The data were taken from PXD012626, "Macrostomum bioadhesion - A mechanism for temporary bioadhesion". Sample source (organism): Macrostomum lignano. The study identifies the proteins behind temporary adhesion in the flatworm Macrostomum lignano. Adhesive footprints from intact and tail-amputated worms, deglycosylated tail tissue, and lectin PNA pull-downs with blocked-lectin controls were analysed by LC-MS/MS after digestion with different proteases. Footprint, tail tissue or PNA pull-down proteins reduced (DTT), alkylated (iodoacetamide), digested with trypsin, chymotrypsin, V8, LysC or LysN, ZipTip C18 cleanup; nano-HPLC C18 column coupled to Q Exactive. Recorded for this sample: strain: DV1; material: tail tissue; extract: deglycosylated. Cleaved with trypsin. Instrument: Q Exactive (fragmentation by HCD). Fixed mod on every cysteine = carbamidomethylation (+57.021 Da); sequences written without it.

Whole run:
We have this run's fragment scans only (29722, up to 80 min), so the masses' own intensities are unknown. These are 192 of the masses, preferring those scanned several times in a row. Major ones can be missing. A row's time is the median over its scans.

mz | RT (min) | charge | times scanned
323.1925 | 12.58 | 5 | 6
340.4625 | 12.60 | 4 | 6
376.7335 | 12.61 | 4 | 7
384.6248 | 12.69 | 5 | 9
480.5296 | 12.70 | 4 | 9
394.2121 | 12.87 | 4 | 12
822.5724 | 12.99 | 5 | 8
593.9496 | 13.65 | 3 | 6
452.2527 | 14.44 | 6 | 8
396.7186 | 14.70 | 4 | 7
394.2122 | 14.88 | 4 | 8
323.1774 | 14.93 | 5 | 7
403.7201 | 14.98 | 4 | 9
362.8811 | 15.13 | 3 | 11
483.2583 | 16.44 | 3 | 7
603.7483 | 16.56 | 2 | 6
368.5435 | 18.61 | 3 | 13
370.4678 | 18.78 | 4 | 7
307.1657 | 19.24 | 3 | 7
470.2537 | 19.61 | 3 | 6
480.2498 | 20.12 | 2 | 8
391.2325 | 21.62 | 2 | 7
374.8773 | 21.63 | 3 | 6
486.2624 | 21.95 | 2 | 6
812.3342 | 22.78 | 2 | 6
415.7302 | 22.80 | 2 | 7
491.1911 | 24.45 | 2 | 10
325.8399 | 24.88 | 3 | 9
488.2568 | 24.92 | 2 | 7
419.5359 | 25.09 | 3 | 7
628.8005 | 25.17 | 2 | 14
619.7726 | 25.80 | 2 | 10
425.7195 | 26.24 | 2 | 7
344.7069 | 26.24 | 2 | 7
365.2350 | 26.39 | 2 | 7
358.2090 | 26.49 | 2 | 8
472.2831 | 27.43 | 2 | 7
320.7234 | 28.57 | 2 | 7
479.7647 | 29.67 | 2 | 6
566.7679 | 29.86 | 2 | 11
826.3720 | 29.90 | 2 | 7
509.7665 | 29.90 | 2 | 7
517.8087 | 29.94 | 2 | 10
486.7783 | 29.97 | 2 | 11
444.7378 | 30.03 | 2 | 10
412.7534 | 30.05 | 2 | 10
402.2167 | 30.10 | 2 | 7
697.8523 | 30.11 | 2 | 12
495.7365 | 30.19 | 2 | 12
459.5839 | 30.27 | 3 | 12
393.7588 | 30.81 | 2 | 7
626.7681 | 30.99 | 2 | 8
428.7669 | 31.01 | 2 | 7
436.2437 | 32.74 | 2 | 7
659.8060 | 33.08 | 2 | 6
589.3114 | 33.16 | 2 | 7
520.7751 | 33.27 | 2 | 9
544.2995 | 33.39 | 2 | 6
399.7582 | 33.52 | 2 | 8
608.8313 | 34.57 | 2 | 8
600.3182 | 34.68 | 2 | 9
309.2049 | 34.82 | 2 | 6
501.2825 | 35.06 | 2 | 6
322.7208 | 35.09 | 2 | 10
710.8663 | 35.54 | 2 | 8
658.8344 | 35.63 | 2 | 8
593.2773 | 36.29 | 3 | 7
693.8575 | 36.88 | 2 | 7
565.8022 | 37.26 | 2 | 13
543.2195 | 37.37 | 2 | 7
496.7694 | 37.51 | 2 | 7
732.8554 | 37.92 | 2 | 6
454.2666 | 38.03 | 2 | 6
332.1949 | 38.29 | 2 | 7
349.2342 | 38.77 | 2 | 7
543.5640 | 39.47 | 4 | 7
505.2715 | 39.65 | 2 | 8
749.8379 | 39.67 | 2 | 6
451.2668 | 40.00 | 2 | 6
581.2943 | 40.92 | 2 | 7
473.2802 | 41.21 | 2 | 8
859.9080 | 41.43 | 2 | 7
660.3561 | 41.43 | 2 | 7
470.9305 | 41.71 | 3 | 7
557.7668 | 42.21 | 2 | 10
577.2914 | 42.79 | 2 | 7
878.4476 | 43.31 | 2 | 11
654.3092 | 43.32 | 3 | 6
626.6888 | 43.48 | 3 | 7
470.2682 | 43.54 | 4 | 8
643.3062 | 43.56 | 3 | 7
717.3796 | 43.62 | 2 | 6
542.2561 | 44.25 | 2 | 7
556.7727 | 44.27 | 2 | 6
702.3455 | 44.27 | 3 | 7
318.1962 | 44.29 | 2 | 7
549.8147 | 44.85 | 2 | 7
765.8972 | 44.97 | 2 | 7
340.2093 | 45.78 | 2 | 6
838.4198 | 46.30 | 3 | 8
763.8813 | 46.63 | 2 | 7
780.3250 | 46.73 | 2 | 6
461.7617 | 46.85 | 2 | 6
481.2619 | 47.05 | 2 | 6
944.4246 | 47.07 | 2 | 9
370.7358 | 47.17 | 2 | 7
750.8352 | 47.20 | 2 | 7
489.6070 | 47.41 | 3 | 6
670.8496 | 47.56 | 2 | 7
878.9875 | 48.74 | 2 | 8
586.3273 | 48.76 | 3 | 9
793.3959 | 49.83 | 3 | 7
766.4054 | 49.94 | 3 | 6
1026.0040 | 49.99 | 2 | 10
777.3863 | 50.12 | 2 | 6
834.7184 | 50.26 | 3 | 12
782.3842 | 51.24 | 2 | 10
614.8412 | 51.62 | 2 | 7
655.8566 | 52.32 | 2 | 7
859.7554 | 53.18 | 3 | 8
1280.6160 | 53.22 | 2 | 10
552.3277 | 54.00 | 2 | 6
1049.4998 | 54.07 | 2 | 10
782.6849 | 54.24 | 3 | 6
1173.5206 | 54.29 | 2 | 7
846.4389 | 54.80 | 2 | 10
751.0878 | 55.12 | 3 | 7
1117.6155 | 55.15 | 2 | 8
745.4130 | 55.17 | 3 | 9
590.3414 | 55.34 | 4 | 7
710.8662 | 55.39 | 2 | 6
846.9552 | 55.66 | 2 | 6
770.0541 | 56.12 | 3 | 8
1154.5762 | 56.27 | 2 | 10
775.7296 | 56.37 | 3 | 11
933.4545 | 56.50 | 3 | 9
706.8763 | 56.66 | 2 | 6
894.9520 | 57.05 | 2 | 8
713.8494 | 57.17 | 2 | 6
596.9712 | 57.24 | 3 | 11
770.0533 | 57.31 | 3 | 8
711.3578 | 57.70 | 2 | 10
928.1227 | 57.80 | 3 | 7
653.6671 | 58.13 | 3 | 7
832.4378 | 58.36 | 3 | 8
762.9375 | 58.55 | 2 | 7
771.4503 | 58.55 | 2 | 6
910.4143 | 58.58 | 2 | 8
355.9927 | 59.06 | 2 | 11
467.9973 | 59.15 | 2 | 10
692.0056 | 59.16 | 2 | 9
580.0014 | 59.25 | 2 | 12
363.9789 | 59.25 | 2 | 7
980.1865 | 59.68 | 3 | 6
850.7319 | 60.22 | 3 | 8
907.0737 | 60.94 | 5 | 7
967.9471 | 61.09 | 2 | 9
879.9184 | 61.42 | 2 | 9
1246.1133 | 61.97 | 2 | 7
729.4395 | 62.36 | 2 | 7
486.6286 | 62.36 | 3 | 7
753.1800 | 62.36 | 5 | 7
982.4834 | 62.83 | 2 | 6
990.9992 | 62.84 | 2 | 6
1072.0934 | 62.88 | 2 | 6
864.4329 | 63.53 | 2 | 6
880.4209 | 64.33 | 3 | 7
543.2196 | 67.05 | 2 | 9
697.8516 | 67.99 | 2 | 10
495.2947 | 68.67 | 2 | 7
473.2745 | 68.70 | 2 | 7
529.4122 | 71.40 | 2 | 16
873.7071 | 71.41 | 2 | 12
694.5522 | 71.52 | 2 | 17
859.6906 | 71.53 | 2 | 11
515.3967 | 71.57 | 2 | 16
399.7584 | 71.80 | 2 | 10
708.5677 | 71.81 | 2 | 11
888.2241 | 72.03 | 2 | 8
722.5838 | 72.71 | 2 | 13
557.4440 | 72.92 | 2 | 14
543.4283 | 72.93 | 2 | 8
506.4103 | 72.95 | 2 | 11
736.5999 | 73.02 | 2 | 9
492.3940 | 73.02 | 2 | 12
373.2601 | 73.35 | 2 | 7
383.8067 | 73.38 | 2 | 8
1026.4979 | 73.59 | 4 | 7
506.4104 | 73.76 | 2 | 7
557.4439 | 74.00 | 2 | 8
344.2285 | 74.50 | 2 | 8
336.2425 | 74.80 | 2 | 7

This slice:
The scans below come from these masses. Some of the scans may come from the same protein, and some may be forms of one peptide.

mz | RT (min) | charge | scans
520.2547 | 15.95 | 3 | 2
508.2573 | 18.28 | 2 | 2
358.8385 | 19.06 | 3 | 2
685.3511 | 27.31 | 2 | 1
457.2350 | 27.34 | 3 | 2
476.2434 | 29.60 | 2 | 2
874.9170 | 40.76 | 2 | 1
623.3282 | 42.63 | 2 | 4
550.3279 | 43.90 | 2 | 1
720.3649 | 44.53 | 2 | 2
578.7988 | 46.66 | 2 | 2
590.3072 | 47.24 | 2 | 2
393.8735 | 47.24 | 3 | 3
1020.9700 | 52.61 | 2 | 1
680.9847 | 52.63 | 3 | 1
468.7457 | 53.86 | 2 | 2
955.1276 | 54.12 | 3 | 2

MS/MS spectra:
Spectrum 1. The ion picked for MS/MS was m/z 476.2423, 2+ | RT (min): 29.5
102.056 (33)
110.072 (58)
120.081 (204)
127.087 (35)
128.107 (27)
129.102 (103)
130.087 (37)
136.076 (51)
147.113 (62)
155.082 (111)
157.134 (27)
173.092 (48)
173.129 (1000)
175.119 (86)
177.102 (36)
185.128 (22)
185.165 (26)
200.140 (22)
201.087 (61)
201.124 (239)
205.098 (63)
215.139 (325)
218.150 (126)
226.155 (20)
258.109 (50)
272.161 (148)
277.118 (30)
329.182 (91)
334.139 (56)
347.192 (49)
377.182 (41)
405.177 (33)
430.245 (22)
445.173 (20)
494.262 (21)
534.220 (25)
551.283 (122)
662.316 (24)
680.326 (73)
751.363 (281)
Possible peptides: {"SLAEGFEAK": "confident, 99%"}
Peaks accounted for: y1 at 147.11, y2 at 218.15, y3 at 347.19, y4 at 494.26, y5 at 551.28, y6 at 680.33, y7 at 751.36, b2 at 201.12, b3 at 272.16, y1-18 at 129.10, y1-17 at 130.09, y2-18 at 200.14, y3-18 at 329.18, y6-18 at 662.32, a2 at 173.13, int LA-28 at 157.13, int AE-28 at 173.09, int GF-28 at 177.10, int LA at 185.13, int AE at 201.09, int GF at 205.10, int AEG at 258.11, int FE at 277.12, int EGF at 334.14, int AEGF at 405.18, immonium E at 102.06, immonium F at 120.08

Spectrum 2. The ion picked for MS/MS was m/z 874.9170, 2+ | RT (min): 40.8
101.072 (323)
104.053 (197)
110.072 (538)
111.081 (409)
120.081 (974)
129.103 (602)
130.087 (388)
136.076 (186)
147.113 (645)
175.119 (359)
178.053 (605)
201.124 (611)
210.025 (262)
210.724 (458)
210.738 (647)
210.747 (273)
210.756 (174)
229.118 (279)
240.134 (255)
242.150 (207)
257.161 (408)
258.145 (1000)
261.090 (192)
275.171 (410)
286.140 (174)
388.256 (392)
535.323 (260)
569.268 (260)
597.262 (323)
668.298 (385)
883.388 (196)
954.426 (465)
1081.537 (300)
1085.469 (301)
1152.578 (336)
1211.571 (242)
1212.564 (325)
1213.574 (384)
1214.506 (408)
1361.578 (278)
Possible peptides: {"DLGSSHASQAMEFLQK": "confident, 99%"}
Peaks accounted for: y1 at 147.11, y2 at 275.17, y3 at 388.26, y4 at 535.32, y9 at 1081.54, y10 at 1152.58, b2 at 229.12, b3 at 286.14, b6 at 597.26, b7 at 668.30, b9 at 883.39, b10 at 954.43, b11 at 1085.47, b12 at 1214.51, b13 at 1361.58, y1-18 at 129.10, y1-17 at 130.09, y2-18 at 257.16, a2 at 201.12, a3 at 258.15, a6 at 569.27, int LQ at 242.15, int ME at 261.09, immonium Q at 101.07, immonium M at 104.05, immonium H at 110.07, immonium F at 120.08

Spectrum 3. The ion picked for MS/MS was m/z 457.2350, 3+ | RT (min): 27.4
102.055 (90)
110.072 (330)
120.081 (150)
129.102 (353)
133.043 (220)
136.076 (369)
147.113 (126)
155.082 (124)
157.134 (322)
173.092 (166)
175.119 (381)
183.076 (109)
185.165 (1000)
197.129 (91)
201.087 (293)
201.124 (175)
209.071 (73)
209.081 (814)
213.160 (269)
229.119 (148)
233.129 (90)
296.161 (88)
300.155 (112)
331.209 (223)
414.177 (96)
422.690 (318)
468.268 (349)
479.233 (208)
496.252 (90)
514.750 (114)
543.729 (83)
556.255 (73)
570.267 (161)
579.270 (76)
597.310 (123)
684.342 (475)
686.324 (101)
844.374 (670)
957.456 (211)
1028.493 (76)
Possible peptides: {"LVEALCSEHGVR": "confident, 99%"}
Peaks accounted for: y1 at 175.12, y3 at 331.21, y4 at 468.27, y5 at 597.31, y6 at 684.34, y7 at 844.37, y7^2+ at 422.69, y8 at 957.46, y8^2+ at 479.23, y9 at 1028.49, y9^2+ at 514.75, y10^2+ at 579.27, b2 at 213.16, y7-17^2+ at 414.18, y10-18^2+ at 570.27, a2 at 185.17, int EA-28 at 173.09, int EA-18 at 183.08, int EA at 201.09, int VE-28 at 201.12, int VE at 229.12, int VEA at 300.16, immonium E at 102.06, immonium H at 110.07, immonium C(cam) at 133.04

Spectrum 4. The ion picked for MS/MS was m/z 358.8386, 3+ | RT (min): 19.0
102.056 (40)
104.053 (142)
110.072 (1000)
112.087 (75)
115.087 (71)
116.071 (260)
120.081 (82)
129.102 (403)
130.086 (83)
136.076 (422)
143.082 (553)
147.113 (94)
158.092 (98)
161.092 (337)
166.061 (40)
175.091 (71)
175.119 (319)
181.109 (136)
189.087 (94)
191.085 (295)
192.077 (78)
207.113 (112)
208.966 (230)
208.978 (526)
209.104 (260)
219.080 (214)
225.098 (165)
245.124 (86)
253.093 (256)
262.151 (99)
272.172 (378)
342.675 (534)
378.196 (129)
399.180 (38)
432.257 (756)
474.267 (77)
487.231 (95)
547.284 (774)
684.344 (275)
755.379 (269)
Possible peptides: {"TSMAHDGLSR": "confident, 99%"}
Peaks accounted for: y1 at 175.12, y2 at 262.15, y4 at 432.26, y5 at 547.28, y6 at 684.34, y6^2+ at 342.68, y7 at 755.38, y7^2+ at 378.20, y9^2+ at 487.23, b2 at 189.09, y1-17 at 158.09, y2-17 at 245.12, a2 at 161.09, int AH-28 at 181.11, int SM-28 at 191.09, int AH at 209.10, int SM at 219.08, int HD-28 at 225.10, int HD at 253.09, immonium M at 104.05, immonium H at 110.07, immonium R-17 at 112.09

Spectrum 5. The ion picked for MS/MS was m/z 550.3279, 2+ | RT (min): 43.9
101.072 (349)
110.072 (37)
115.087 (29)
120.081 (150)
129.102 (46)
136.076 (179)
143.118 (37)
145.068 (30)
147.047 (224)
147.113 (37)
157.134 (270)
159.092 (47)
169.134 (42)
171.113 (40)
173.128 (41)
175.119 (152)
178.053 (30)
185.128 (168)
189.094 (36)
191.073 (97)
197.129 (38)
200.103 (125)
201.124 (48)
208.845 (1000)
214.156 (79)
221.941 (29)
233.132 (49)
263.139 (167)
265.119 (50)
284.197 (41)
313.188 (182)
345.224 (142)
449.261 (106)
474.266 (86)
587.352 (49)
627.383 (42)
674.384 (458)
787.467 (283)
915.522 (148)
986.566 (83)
Possible peptides: {"LAQLSLEGLR": "confident, 99%"}
Peaks accounted for: y1 at 175.12, y3 at 345.22, y4 at 474.27, y5 at 587.35, y6 at 674.38, y7 at 787.47, y8 at 915.52, y9 at 986.57, b2 at 185.13, b3 at 313.19, y8-18^2+ at 449.26, a2 at 157.13, int GL-28 at 143.12, int GL at 171.11, int LS-28 at 173.13, int AQ at 200.10, int LS at 201.12, immonium Q at 101.07

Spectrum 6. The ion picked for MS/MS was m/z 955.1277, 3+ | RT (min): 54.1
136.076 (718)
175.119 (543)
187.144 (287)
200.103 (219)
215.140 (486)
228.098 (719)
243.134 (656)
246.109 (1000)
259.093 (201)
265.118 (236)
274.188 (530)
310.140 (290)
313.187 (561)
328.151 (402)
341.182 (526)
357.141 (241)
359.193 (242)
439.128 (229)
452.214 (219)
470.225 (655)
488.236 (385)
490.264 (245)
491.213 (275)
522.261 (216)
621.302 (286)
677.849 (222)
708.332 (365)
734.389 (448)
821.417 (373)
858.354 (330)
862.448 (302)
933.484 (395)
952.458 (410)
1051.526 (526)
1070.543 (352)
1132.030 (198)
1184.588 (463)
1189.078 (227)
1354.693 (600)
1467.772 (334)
Possible peptides: {"SGTIEIEEYCDVLGLNHAQLMSEVR": "confident, 99%"}
Peaks accounted for: y1 at 175.12, y2 at 274.19, y4 at 490.26, y5 at 621.30, y6 at 734.39, y7 at 862.45, y8 at 933.48, y9 at 1070.54, y10 at 1184.59, y12 at 1354.69, y12^2+ at 677.85, y13 at 1467.77, y19^2+ at 1132.03, b3 at 246.11, b4 at 359.19, b5 at 488.24, b3-18 at 228.10, b4-18 at 341.18, b5-18 at 470.23, int TI-28 at 187.14, int AQ at 200.10, int TI at 215.14, int IE at 243.13, int EE at 259.09, int AQL at 313.19, int YCD at 439.13, immonium Y at 136.08

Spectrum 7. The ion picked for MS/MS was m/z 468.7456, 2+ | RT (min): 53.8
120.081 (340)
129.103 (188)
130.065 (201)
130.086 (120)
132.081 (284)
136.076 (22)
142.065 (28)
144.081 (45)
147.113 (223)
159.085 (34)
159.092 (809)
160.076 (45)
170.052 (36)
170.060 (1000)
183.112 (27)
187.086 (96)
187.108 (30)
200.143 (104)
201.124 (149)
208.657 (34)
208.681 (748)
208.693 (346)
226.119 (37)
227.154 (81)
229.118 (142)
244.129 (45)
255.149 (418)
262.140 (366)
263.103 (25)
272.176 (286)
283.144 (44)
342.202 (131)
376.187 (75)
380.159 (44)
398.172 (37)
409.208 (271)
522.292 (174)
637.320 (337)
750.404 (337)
Possible peptides: {"WLDLFDK": "confident, 99%"}
Peaks accounted for: y1 at 147.11, y2 at 262.14, y3 at 409.21, y4 at 522.29, y5 at 637.32, y6 at 750.40, y1-18 at 129.10, y1-17 at 130.09, y2-18 at 244.13, a2 at 272.18, int LD-28 at 201.12, int LD at 229.12, int FD at 263.10, int LDL at 342.20, int DLF at 376.19, immonium F at 120.08, immonium W at 159.09

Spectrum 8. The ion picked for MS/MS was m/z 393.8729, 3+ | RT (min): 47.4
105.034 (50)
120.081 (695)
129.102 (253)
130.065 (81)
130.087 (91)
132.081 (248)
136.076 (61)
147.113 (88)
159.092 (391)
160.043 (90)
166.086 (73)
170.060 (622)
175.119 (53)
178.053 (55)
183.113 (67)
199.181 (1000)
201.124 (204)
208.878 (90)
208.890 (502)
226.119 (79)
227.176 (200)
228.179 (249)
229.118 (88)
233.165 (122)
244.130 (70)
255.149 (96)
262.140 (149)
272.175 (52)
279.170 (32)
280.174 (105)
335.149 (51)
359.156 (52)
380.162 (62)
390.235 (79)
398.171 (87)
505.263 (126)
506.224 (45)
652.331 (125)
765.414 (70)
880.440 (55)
Relative to scan 7, this peptide measures about 243.12 Da heavier. Shared peaks include that scan's y1 and y2. Moved by the same mass: scan 7's y3 to 652.33 (y5 here), y4 to 765.41 (y6 here), y5 to 880.44 (y7 here).
Possible peptides: {"WLDLFDKDK": "confident, 99%"}
Peaks accounted for: y1 at 147.11, y2 at 262.14, y3 at 390.24, y4 at 505.26, y5 at 652.33, y6 at 765.41, y7 at 880.44, y1-18 at 129.10, y1-17 at 130.09, y2-18 at 244.13, a2 at 272.18, int DKD at 359.16, int FDKD at 506.22, immonium F at 120.08, immonium W at 159.09

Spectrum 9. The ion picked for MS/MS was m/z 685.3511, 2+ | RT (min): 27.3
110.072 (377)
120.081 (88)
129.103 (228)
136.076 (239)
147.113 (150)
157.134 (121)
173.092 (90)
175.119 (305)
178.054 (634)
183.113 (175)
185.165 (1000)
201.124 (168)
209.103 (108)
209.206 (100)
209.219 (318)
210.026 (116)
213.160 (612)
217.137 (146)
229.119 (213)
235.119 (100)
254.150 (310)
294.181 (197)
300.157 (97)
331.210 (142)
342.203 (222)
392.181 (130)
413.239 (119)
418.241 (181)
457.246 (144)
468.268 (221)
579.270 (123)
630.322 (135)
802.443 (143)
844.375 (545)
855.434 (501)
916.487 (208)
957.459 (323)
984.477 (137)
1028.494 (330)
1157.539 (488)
Same neutral mass as scan 3, in a different charge state and at about the same time. Shared peaks include scan 3's b2, y1, y3, y4, y7, y8, y9 and y10^2+.
Possible peptides: {"LVEALCSEHGVR": "confident, 99%"}
Peaks accounted for: y1 at 175.12, y3 at 331.21, y4 at 468.27, y7 at 844.38, y8 at 957.46, y9 at 1028.49, y10 at 1157.54, y10^2+ at 579.27, b2 at 213.16, b3 at 342.20, b4 at 413.24, a2 at 185.17, int VE-28 at 201.12, int VE at 229.12, int VEA at 300.16, immonium H at 110.07

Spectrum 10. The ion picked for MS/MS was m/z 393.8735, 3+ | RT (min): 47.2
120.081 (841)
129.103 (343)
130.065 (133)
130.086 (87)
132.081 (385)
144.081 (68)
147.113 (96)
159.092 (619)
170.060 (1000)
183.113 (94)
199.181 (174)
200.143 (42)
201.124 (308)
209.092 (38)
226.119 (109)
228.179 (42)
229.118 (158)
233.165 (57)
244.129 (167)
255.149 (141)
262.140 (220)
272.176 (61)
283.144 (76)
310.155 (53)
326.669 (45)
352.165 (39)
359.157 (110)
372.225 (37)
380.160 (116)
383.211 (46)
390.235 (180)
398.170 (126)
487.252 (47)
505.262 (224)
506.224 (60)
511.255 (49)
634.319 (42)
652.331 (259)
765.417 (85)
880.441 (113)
Same precursor as scan 8 and at about the same time. The peaks in common include that scan's y1, y2, y3, y4, y5, y6 and y7.
Possible peptides: {"WLDLFDKDK": "confident, 99%"}
Peaks accounted for: y1 at 147.11, y2 at 262.14, y3 at 390.24, y4 at 505.26, y5 at 652.33, y5^2+ at 326.67, y6 at 765.42, y6^2+ at 383.21, y7 at 880.44, y1-18 at 129.10, y1-17 at 130.09, y2-18 at 244.13, y3-18 at 372.23, y4-18 at 487.25, y5-18 at 634.32, a2 at 272.18, int LD-28 at 201.12, int LD at 229.12, int DKD at 359.16, int FDKD at 506.22, immonium F at 120.08, immonium W at 159.09

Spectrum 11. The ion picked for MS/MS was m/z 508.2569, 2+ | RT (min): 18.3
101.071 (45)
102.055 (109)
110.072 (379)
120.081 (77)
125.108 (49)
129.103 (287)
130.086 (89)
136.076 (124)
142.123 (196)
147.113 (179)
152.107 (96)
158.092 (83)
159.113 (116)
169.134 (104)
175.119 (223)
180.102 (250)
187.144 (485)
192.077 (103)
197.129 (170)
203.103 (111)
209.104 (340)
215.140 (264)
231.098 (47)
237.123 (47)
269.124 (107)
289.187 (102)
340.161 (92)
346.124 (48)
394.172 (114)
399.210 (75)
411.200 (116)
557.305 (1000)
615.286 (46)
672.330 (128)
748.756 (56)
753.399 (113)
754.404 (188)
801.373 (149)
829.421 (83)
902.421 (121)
Possible peptides: {"LTEDPGNAAK": "confident, 99%"}
Peaks accounted for: y1 at 147.11, y3 at 289.19, y6 at 557.31, y7 at 672.33, y8 at 801.37, y9 at 902.42, b2 at 215.14, y1-18 at 129.10, y1-17 at 130.09, b2-18 at 197.13, a2 at 187.14, int TE-28 at 203.10, int TE at 231.10, int PGN at 269.12, int PGNA at 340.16, int TED at 346.12, int PGNAA at 411.20, immonium E at 102.06

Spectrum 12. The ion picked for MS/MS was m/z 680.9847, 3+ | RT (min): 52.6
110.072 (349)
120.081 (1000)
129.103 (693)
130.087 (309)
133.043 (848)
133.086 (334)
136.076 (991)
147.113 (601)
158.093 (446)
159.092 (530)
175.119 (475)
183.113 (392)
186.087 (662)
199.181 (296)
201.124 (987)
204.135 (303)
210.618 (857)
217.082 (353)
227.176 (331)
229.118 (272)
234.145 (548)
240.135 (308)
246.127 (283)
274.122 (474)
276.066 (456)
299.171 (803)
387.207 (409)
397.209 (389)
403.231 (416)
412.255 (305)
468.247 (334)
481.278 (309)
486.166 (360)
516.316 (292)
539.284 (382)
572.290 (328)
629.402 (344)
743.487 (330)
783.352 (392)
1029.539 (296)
Possible peptides: {"NALLCILANDCDEAAYSK": "confident, 99%"}
Peaks accounted for: y1 at 147.11, y2 at 234.15, y3 at 397.21, y4 at 468.25, y5 at 539.28, y7 at 783.35, b2 at 186.09, b3 at 299.17, b4 at 412.26, b5 at 572.29, y1-18 at 129.10, y1-17 at 130.09, a2 at 158.09, int LLC at 387.21, immonium C(cam) at 133.04, immonium Y at 136.08

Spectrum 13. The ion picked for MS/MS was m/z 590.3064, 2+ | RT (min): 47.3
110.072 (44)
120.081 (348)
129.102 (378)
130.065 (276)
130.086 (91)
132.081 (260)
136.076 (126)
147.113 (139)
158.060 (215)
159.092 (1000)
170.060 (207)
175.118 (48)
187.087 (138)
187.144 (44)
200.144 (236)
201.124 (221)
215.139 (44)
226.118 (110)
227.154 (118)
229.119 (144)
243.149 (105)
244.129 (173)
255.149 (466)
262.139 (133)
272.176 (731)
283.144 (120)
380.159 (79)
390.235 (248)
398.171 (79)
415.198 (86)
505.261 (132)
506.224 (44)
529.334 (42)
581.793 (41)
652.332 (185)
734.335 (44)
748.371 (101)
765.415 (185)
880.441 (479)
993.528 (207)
Same neutral mass as scan 10, in a different charge state and at about the same time. The peaks in common include scan 10's y1, y2, y3, y4, y5, y6 and y7.
Possible peptides: {"WLDLFDKDK": "confident, 99%"}
Peaks accounted for: y1 at 147.11, y2 at 262.14, y3 at 390.24, y4 at 505.26, y5 at 652.33, y6 at 765.42, y7 at 880.44, y8 at 993.53, b3 at 415.20, y1-18 at 129.10, y1-17 at 130.09, y2-18 at 244.13, a2 at 272.18, prec-17^2+ at 581.79, int LD-28 at 201.12, int LD at 229.12, int FDKD at 506.22, immonium F at 120.08, immonium W at 159.09

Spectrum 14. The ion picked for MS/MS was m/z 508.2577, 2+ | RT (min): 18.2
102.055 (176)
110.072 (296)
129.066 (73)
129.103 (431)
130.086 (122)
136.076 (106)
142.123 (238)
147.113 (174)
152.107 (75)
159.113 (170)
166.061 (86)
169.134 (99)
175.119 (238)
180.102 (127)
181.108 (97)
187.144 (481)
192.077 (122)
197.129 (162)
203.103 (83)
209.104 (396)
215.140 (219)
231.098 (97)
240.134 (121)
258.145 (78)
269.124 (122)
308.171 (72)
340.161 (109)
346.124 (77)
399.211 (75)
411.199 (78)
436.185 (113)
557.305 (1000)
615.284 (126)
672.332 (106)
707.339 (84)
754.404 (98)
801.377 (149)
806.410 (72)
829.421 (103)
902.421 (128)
Same precursor as scan 11 and at about the same time. Recurring here: scan 11's b2, y1, y6, y7, y8 and y9.
Possible peptides: {"LTEDPGNAAK": "confident, 98%"}
Peaks accounted for: y1 at 147.11, y6 at 557.31, y7 at 672.33, y8 at 801.38, y9 at 902.42, b2 at 215.14, y1-18 at 129.10, y1-17 at 130.09, b2-18 at 197.13, a2 at 187.14, int PGN at 269.12, int PGNA at 340.16, int TED at 346.12, int PGNAA at 411.20, immonium E at 102.06

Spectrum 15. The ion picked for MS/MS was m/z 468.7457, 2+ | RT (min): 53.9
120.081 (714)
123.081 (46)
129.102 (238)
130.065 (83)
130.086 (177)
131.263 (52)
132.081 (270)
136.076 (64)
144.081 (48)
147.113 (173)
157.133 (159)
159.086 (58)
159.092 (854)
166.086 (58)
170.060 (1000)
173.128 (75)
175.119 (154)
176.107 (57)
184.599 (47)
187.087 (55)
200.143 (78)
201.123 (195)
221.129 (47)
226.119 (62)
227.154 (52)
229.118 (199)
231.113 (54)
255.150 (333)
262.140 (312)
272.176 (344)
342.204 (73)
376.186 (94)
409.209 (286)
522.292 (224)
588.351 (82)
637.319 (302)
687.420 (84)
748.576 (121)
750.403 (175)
Same precursor as scan 7 and at about the same time. Recurring here: scan 7's y1, y2, y3, y4, y5 and y6.
Possible peptides: {"WLDLFDK": "confident, 99%"}
Peaks accounted for: y1 at 147.11, y2 at 262.14, y3 at 409.21, y4 at 522.29, y5 at 637.32, y6 at 750.40, y1-18 at 129.10, y1-17 at 130.09, a2 at 272.18, int LD-28 at 201.12, int LD at 229.12, int LDL at 342.20, int DLF at 376.19, immonium F at 120.08, immonium W at 159.09

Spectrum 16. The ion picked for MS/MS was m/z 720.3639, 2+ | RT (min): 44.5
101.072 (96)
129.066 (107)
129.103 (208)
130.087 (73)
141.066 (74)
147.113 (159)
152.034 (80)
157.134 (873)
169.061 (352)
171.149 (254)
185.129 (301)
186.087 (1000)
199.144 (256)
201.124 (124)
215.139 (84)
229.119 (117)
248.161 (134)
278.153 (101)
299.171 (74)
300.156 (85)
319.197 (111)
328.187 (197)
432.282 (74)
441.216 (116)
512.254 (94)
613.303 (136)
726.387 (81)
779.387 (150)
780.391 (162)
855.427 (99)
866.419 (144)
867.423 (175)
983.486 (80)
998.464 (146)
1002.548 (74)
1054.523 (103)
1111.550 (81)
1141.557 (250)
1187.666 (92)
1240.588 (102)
Possible peptides: {"GQISAQELTAYMK": "confident, 99%"}
Peaks accounted for: y1 at 147.11, y2 at 278.15, y3 at 441.22, y4 at 512.25, y5 at 613.30, y6 at 726.39, y7 at 855.43, y8 at 983.49, y9 at 1054.52, y10 at 1141.56, b2 at 186.09, b3 at 299.17, y1-18 at 129.10, y1-17 at 130.09, b2-17 at 169.06, immonium Q at 101.07

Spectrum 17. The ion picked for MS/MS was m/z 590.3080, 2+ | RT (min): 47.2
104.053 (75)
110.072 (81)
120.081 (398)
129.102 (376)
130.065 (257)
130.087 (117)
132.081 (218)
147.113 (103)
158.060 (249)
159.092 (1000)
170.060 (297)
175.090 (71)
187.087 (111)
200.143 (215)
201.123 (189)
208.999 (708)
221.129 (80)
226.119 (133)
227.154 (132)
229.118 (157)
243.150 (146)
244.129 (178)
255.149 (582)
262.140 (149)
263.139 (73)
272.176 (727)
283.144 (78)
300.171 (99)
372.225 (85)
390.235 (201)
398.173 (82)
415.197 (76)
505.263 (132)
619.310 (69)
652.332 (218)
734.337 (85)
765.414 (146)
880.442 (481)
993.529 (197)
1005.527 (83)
Same neutral mass as scan 10, in a different charge state and at about the same time. Recurring here: that scan's y1, y2, y3, y4, y5, y6 and y7.
Possible peptides: {"WLDLFDKDK": "confident, 99%"}
Peaks accounted for: y1 at 147.11, y2 at 262.14, y3 at 390.24, y4 at 505.26, y5 at 652.33, y6 at 765.41, y7 at 880.44, y8 at 993.53, b2 at 300.17, b3 at 415.20, y1-18 at 129.10, y1-17 at 130.09, y2-18 at 244.13, y3-18 at 372.23, a2 at 272.18, int LD-28 at 201.12, int LD at 229.12, immonium F at 120.08, immonium W at 159.09

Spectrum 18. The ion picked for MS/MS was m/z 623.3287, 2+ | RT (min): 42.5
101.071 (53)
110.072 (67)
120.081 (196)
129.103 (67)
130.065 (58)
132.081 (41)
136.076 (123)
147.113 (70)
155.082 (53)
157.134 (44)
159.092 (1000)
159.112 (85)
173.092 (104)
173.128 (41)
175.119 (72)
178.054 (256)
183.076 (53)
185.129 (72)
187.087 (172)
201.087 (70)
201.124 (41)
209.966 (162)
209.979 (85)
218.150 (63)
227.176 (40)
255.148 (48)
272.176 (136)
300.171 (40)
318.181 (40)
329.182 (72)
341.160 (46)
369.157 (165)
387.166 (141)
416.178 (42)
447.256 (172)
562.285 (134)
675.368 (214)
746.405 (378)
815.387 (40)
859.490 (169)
Possible peptides: {"EAWLAIDTQAK": "confident, 99%"}
Peaks accounted for: y1 at 147.11, y2 at 218.15, y4 at 447.26, y5 at 562.29, y6 at 675.37, y7 at 746.41, y8 at 859.49, b2 at 201.09, b3 at 387.17, y1-18 at 129.10, y2-17 at 201.12, y3-17 at 329.18, b2-18 at 183.08, b3-18 at 369.16, a2 at 173.09, int LA-28 at 157.13, int LA at 185.13, int WL-28 at 272.18, int WL at 300.17, int DTQA at 416.18, immonium Q at 101.07, immonium W at 159.09

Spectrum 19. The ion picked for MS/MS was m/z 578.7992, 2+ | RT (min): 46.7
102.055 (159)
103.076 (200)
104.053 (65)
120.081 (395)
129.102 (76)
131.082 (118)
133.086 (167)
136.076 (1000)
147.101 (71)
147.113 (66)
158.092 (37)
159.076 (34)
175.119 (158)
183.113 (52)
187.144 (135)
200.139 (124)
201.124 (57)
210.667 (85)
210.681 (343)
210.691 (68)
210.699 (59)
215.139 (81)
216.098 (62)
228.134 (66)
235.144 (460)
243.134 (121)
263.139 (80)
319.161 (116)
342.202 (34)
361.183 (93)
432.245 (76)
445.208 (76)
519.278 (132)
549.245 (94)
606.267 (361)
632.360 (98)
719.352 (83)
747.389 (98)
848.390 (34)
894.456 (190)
Possible peptides: {"VYFDISIGDK": "confident, 99%"}
Peaks accounted for: y1 at 147.11, y3 at 319.16, y4 at 432.25, y5 at 519.28, y6 at 632.36, y7 at 747.39, y8 at 894.46, b2 at 263.14, y1-18 at 129.10, a2 at 235.14, int IS-18 at 183.11, int IS at 201.12, immonium F at 120.08, immonium Y at 136.08

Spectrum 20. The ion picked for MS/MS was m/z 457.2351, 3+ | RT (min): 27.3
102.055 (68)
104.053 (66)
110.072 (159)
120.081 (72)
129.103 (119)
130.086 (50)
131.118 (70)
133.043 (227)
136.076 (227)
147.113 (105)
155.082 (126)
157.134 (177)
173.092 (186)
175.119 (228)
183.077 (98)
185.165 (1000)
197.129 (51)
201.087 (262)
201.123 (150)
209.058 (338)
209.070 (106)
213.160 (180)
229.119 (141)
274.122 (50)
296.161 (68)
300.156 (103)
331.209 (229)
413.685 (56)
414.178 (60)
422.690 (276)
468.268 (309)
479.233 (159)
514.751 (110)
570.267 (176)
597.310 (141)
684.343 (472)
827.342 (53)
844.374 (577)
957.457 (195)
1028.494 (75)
The same precursor as scan 3 and at about the same time. Shared peaks include that scan's y5, y6, y7, y7^2+, y8, y8^2+, y9 and y9^2+.
Possible peptides: {"LVEALCSEHGVR": "confident, 99%"}
Peaks accounted for: y1 at 175.12, y3 at 331.21, y4 at 468.27, y5 at 597.31, y6 at 684.34, y7 at 844.37, y7^2+ at 422.69, y8 at 957.46, y8^2+ at 479.23, y9 at 1028.49, y9^2+ at 514.75, b2 at 213.16, y7-17 at 827.34, y7-18^2+ at 413.69, y7-17^2+ at 414.18, y10-18^2+ at 570.27, a2 at 185.17, int EA-28 at 173.09, int EA-18 at 183.08, int EA at 201.09, int VE-28 at 201.12, int VE at 229.12, int LC at 274.12, int VEA at 300.16, immonium E at 102.06, immonium H at 110.07, immonium C(cam) at 133.04

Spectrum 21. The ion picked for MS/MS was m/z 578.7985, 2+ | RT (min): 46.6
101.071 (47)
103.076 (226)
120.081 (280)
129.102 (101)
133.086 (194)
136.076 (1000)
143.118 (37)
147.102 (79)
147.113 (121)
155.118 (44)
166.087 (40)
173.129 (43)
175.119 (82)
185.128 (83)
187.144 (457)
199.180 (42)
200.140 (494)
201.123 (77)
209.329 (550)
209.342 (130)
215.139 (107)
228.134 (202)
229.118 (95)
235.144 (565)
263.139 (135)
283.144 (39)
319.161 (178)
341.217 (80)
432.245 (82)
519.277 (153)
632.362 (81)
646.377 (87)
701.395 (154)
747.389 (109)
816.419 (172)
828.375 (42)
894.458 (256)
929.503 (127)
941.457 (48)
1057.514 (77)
Same precursor as scan 19 and at about the same time. Recurring here: scan 19's b2, y1, y3, y4, y5, y6, y7 and y8.
Possible peptides: {"VYFDISIGDK": "confident, 99%"}
Peaks accounted for: y1 at 147.11, y3 at 319.16, y4 at 432.25, y5 at 519.28, y6 at 632.36, y7 at 747.39, y8 at 894.46, y9 at 1057.51, b2 at 263.14, y1-18 at 129.10, a2 at 235.14, int IS-28 at 173.13, int IS at 201.12, int DI at 229.12, immonium F at 120.08, immonium Y at 136.08

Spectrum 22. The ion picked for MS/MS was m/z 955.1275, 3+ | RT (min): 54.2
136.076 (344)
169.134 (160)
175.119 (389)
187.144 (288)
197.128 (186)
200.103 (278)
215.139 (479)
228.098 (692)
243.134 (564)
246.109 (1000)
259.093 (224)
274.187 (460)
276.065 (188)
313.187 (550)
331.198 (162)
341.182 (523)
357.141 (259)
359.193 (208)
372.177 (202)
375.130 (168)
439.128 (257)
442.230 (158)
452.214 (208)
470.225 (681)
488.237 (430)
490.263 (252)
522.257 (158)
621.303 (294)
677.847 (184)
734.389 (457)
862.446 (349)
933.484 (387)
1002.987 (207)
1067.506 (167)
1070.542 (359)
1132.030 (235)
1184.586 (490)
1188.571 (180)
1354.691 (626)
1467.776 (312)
The same precursor as scan 6 and at about the same time. Recurring here: that scan's y7, y8, y9, y10, y12, y12^2+, y13 and y19^2+.
Possible peptides: {"SGTIEIEEYCDVLGLNHAQLMSEVR": "confident, 99%"}
Peaks accounted for: y1 at 175.12, y2 at 274.19, y4 at 490.26, y5 at 621.30, y6 at 734.39, y7 at 862.45, y8 at 933.48, y9 at 1070.54, y10 at 1184.59, y12 at 1354.69, y12^2+ at 677.85, y13 at 1467.78, y17^2+ at 1002.99, y18^2+ at 1067.51, y19^2+ at 1132.03, y20^2+ at 1188.57, b3 at 246.11, b4 at 359.19, b5 at 488.24, b3-18 at 228.10, b4-18 at 341.18, b5-18 at 470.23, a4 at 331.20, int TI-28 at 187.14, int TI-18 at 197.13, int AQ at 200.10, int TI at 215.14, int IE at 243.13, int EE at 259.09, int CD at 276.07, int AQL at 313.19, int EIE at 372.18, int YCD at 439.13, immonium Y at 136.08

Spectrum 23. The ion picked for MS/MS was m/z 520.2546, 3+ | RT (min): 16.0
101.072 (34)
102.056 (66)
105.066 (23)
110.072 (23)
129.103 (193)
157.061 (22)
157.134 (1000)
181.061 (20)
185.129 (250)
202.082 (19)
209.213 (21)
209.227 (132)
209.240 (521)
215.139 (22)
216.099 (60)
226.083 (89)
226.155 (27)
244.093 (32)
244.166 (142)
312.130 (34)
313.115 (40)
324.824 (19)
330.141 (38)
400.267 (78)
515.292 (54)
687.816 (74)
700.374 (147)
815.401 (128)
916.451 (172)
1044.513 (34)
Possible peptides: {"AIENSQTDGQDRPK": "confident, 99%"}
Peaks accounted for: y2 at 244.17, y3 at 400.27, y4 at 515.29, y6 at 700.37, y7 at 815.40, y8 at 916.45, y9 at 1044.51, y12^2+ at 687.82, b2 at 185.13, y1-18 at 129.10, y2-18 at 226.16, a2 at 157.13, int NS at 202.08, int SQ at 216.10, int EN-18 at 226.08, int EN at 244.09, int NSQ-18 at 312.13, int NSQ at 330.14, immonium Q at 101.07, immonium E at 102.06

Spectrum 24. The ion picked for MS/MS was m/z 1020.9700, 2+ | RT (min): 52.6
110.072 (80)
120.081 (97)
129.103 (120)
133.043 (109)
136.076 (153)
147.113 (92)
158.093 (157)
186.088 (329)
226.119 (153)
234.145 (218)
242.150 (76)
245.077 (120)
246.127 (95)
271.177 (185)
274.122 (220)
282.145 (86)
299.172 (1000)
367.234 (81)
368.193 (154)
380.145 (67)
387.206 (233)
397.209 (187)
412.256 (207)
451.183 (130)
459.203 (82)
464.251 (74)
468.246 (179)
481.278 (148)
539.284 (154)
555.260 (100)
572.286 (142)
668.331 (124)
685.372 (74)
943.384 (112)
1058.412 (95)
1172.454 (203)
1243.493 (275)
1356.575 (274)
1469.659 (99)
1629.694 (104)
The same neutral mass as scan 12, at another charge and at about the same time. Recurring here: that scan's b3, b4, b5, y1, y2, y3, y4 and y5.
Possible peptides: {"NALLCILANDCDEAAYSK": "confident, 99%"}
Peaks accounted for: y1 at 147.11, y2 at 234.15, y3 at 397.21, y4 at 468.25, y5 at 539.28, y6 at 668.33, y8 at 943.38, y9 at 1058.41, y10 at 1172.45, y11 at 1243.49, y12 at 1356.58, y13 at 1469.66, y14 at 1629.69, b2 at 186.09, b3 at 299.17, b4 at 412.26, b5 at 572.29, b6 at 685.37, y1-18 at 129.10, b3-17 at 282.15, b5-17 at 555.26, a2 at 158.09, a3 at 271.18, int DE at 245.08, int LC-28 at 246.13, int LC at 274.12, int LLC at 387.21, immonium C(cam) at 133.04, immonium Y at 136.08

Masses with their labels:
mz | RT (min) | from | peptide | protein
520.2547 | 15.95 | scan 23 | AIENSQTDGQDRPK | Peptidyl-prolyl cis-trans isomerase (A0A1I8HYP9)
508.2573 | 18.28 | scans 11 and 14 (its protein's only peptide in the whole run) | LTEDPGNAAK | ACB domain-containing protein (A0A267EPD8) (rests on one peptide)
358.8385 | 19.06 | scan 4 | TSMAHDGLSR | 40S ribosomal protein S12 (A0A267FMV0)
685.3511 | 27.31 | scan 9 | LVEALCSEHGVR | 40S ribosomal protein S12 (A0A267FMV0)
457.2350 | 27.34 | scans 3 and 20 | LVEALCSEHGVR | 40S ribosomal protein S12 (A0A267FMV0)
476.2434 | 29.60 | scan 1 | SLAEGFEAK | Peptidyl-prolyl cis-trans isomerase (A0A1I8HYP9)
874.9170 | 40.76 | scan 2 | DLGSSHASQAMEFLQK | 40S ribosomal protein S12 (A0A267FMV0)
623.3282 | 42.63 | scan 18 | EAWLAIDTQAK | EF-hand domain-containing protein (A0A267H2Z4)
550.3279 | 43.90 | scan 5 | LAQLSLEGLR | EF-hand domain-containing protein (A0A267H2Z4)
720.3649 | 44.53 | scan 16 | GQISAQELTAYMK | EF-hand domain-containing protein (A0A267H2Z4)
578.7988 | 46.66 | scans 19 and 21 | VYFDISIGDK | Peptidyl-prolyl cis-trans isomerase (A0A1I8HYP9)
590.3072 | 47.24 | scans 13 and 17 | WLDLFDKDK | EF-hand domain-containing protein (A0A267H2Z4)
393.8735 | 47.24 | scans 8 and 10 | WLDLFDKDK | EF-hand domain-containing protein (A0A267H2Z4)
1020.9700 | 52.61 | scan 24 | NALLCILANDCDEAAYSK | 40S ribosomal protein S12 (A0A267FMV0)
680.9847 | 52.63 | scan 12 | NALLCILANDCDEAAYSK | 40S ribosomal protein S12 (A0A267FMV0)
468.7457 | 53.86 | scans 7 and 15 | WLDLFDK | EF-hand domain-containing protein (A0A267H2Z4)
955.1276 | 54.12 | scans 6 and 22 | SGTIEIEEYCDVLGLNHAQLMSEVR | EF-hand domain-containing protein (A0A267H2Z4)

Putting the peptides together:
- Scans 1, 19, 21 and 23: 3 peptides of Peptidyl-prolyl cis-trans isomerase (A0A1I8HYP9). These scans cover residues 27-36, 59-67 and 167-180 of its 205 residues.
- Scans 2, 3, 4, 9, 12, 20 and 24: 4 peptides of 40S ribosomal protein S12 (BOX15_Mlig006428g1, A0A267FMV0). These scans cover residues 42-51, 64-93 and 131-146 of its 149 residues.
- Scans 5, 6, 7, 8, 10, 13, 15, 16, 17, 18 and 22: 6 peptides of EF-hand domain-containing protein (BOX15_Mlig027993g1, A0A267H2Z4). These scans cover residues 6-29, 41-74 and 101-110 of its 172 residues.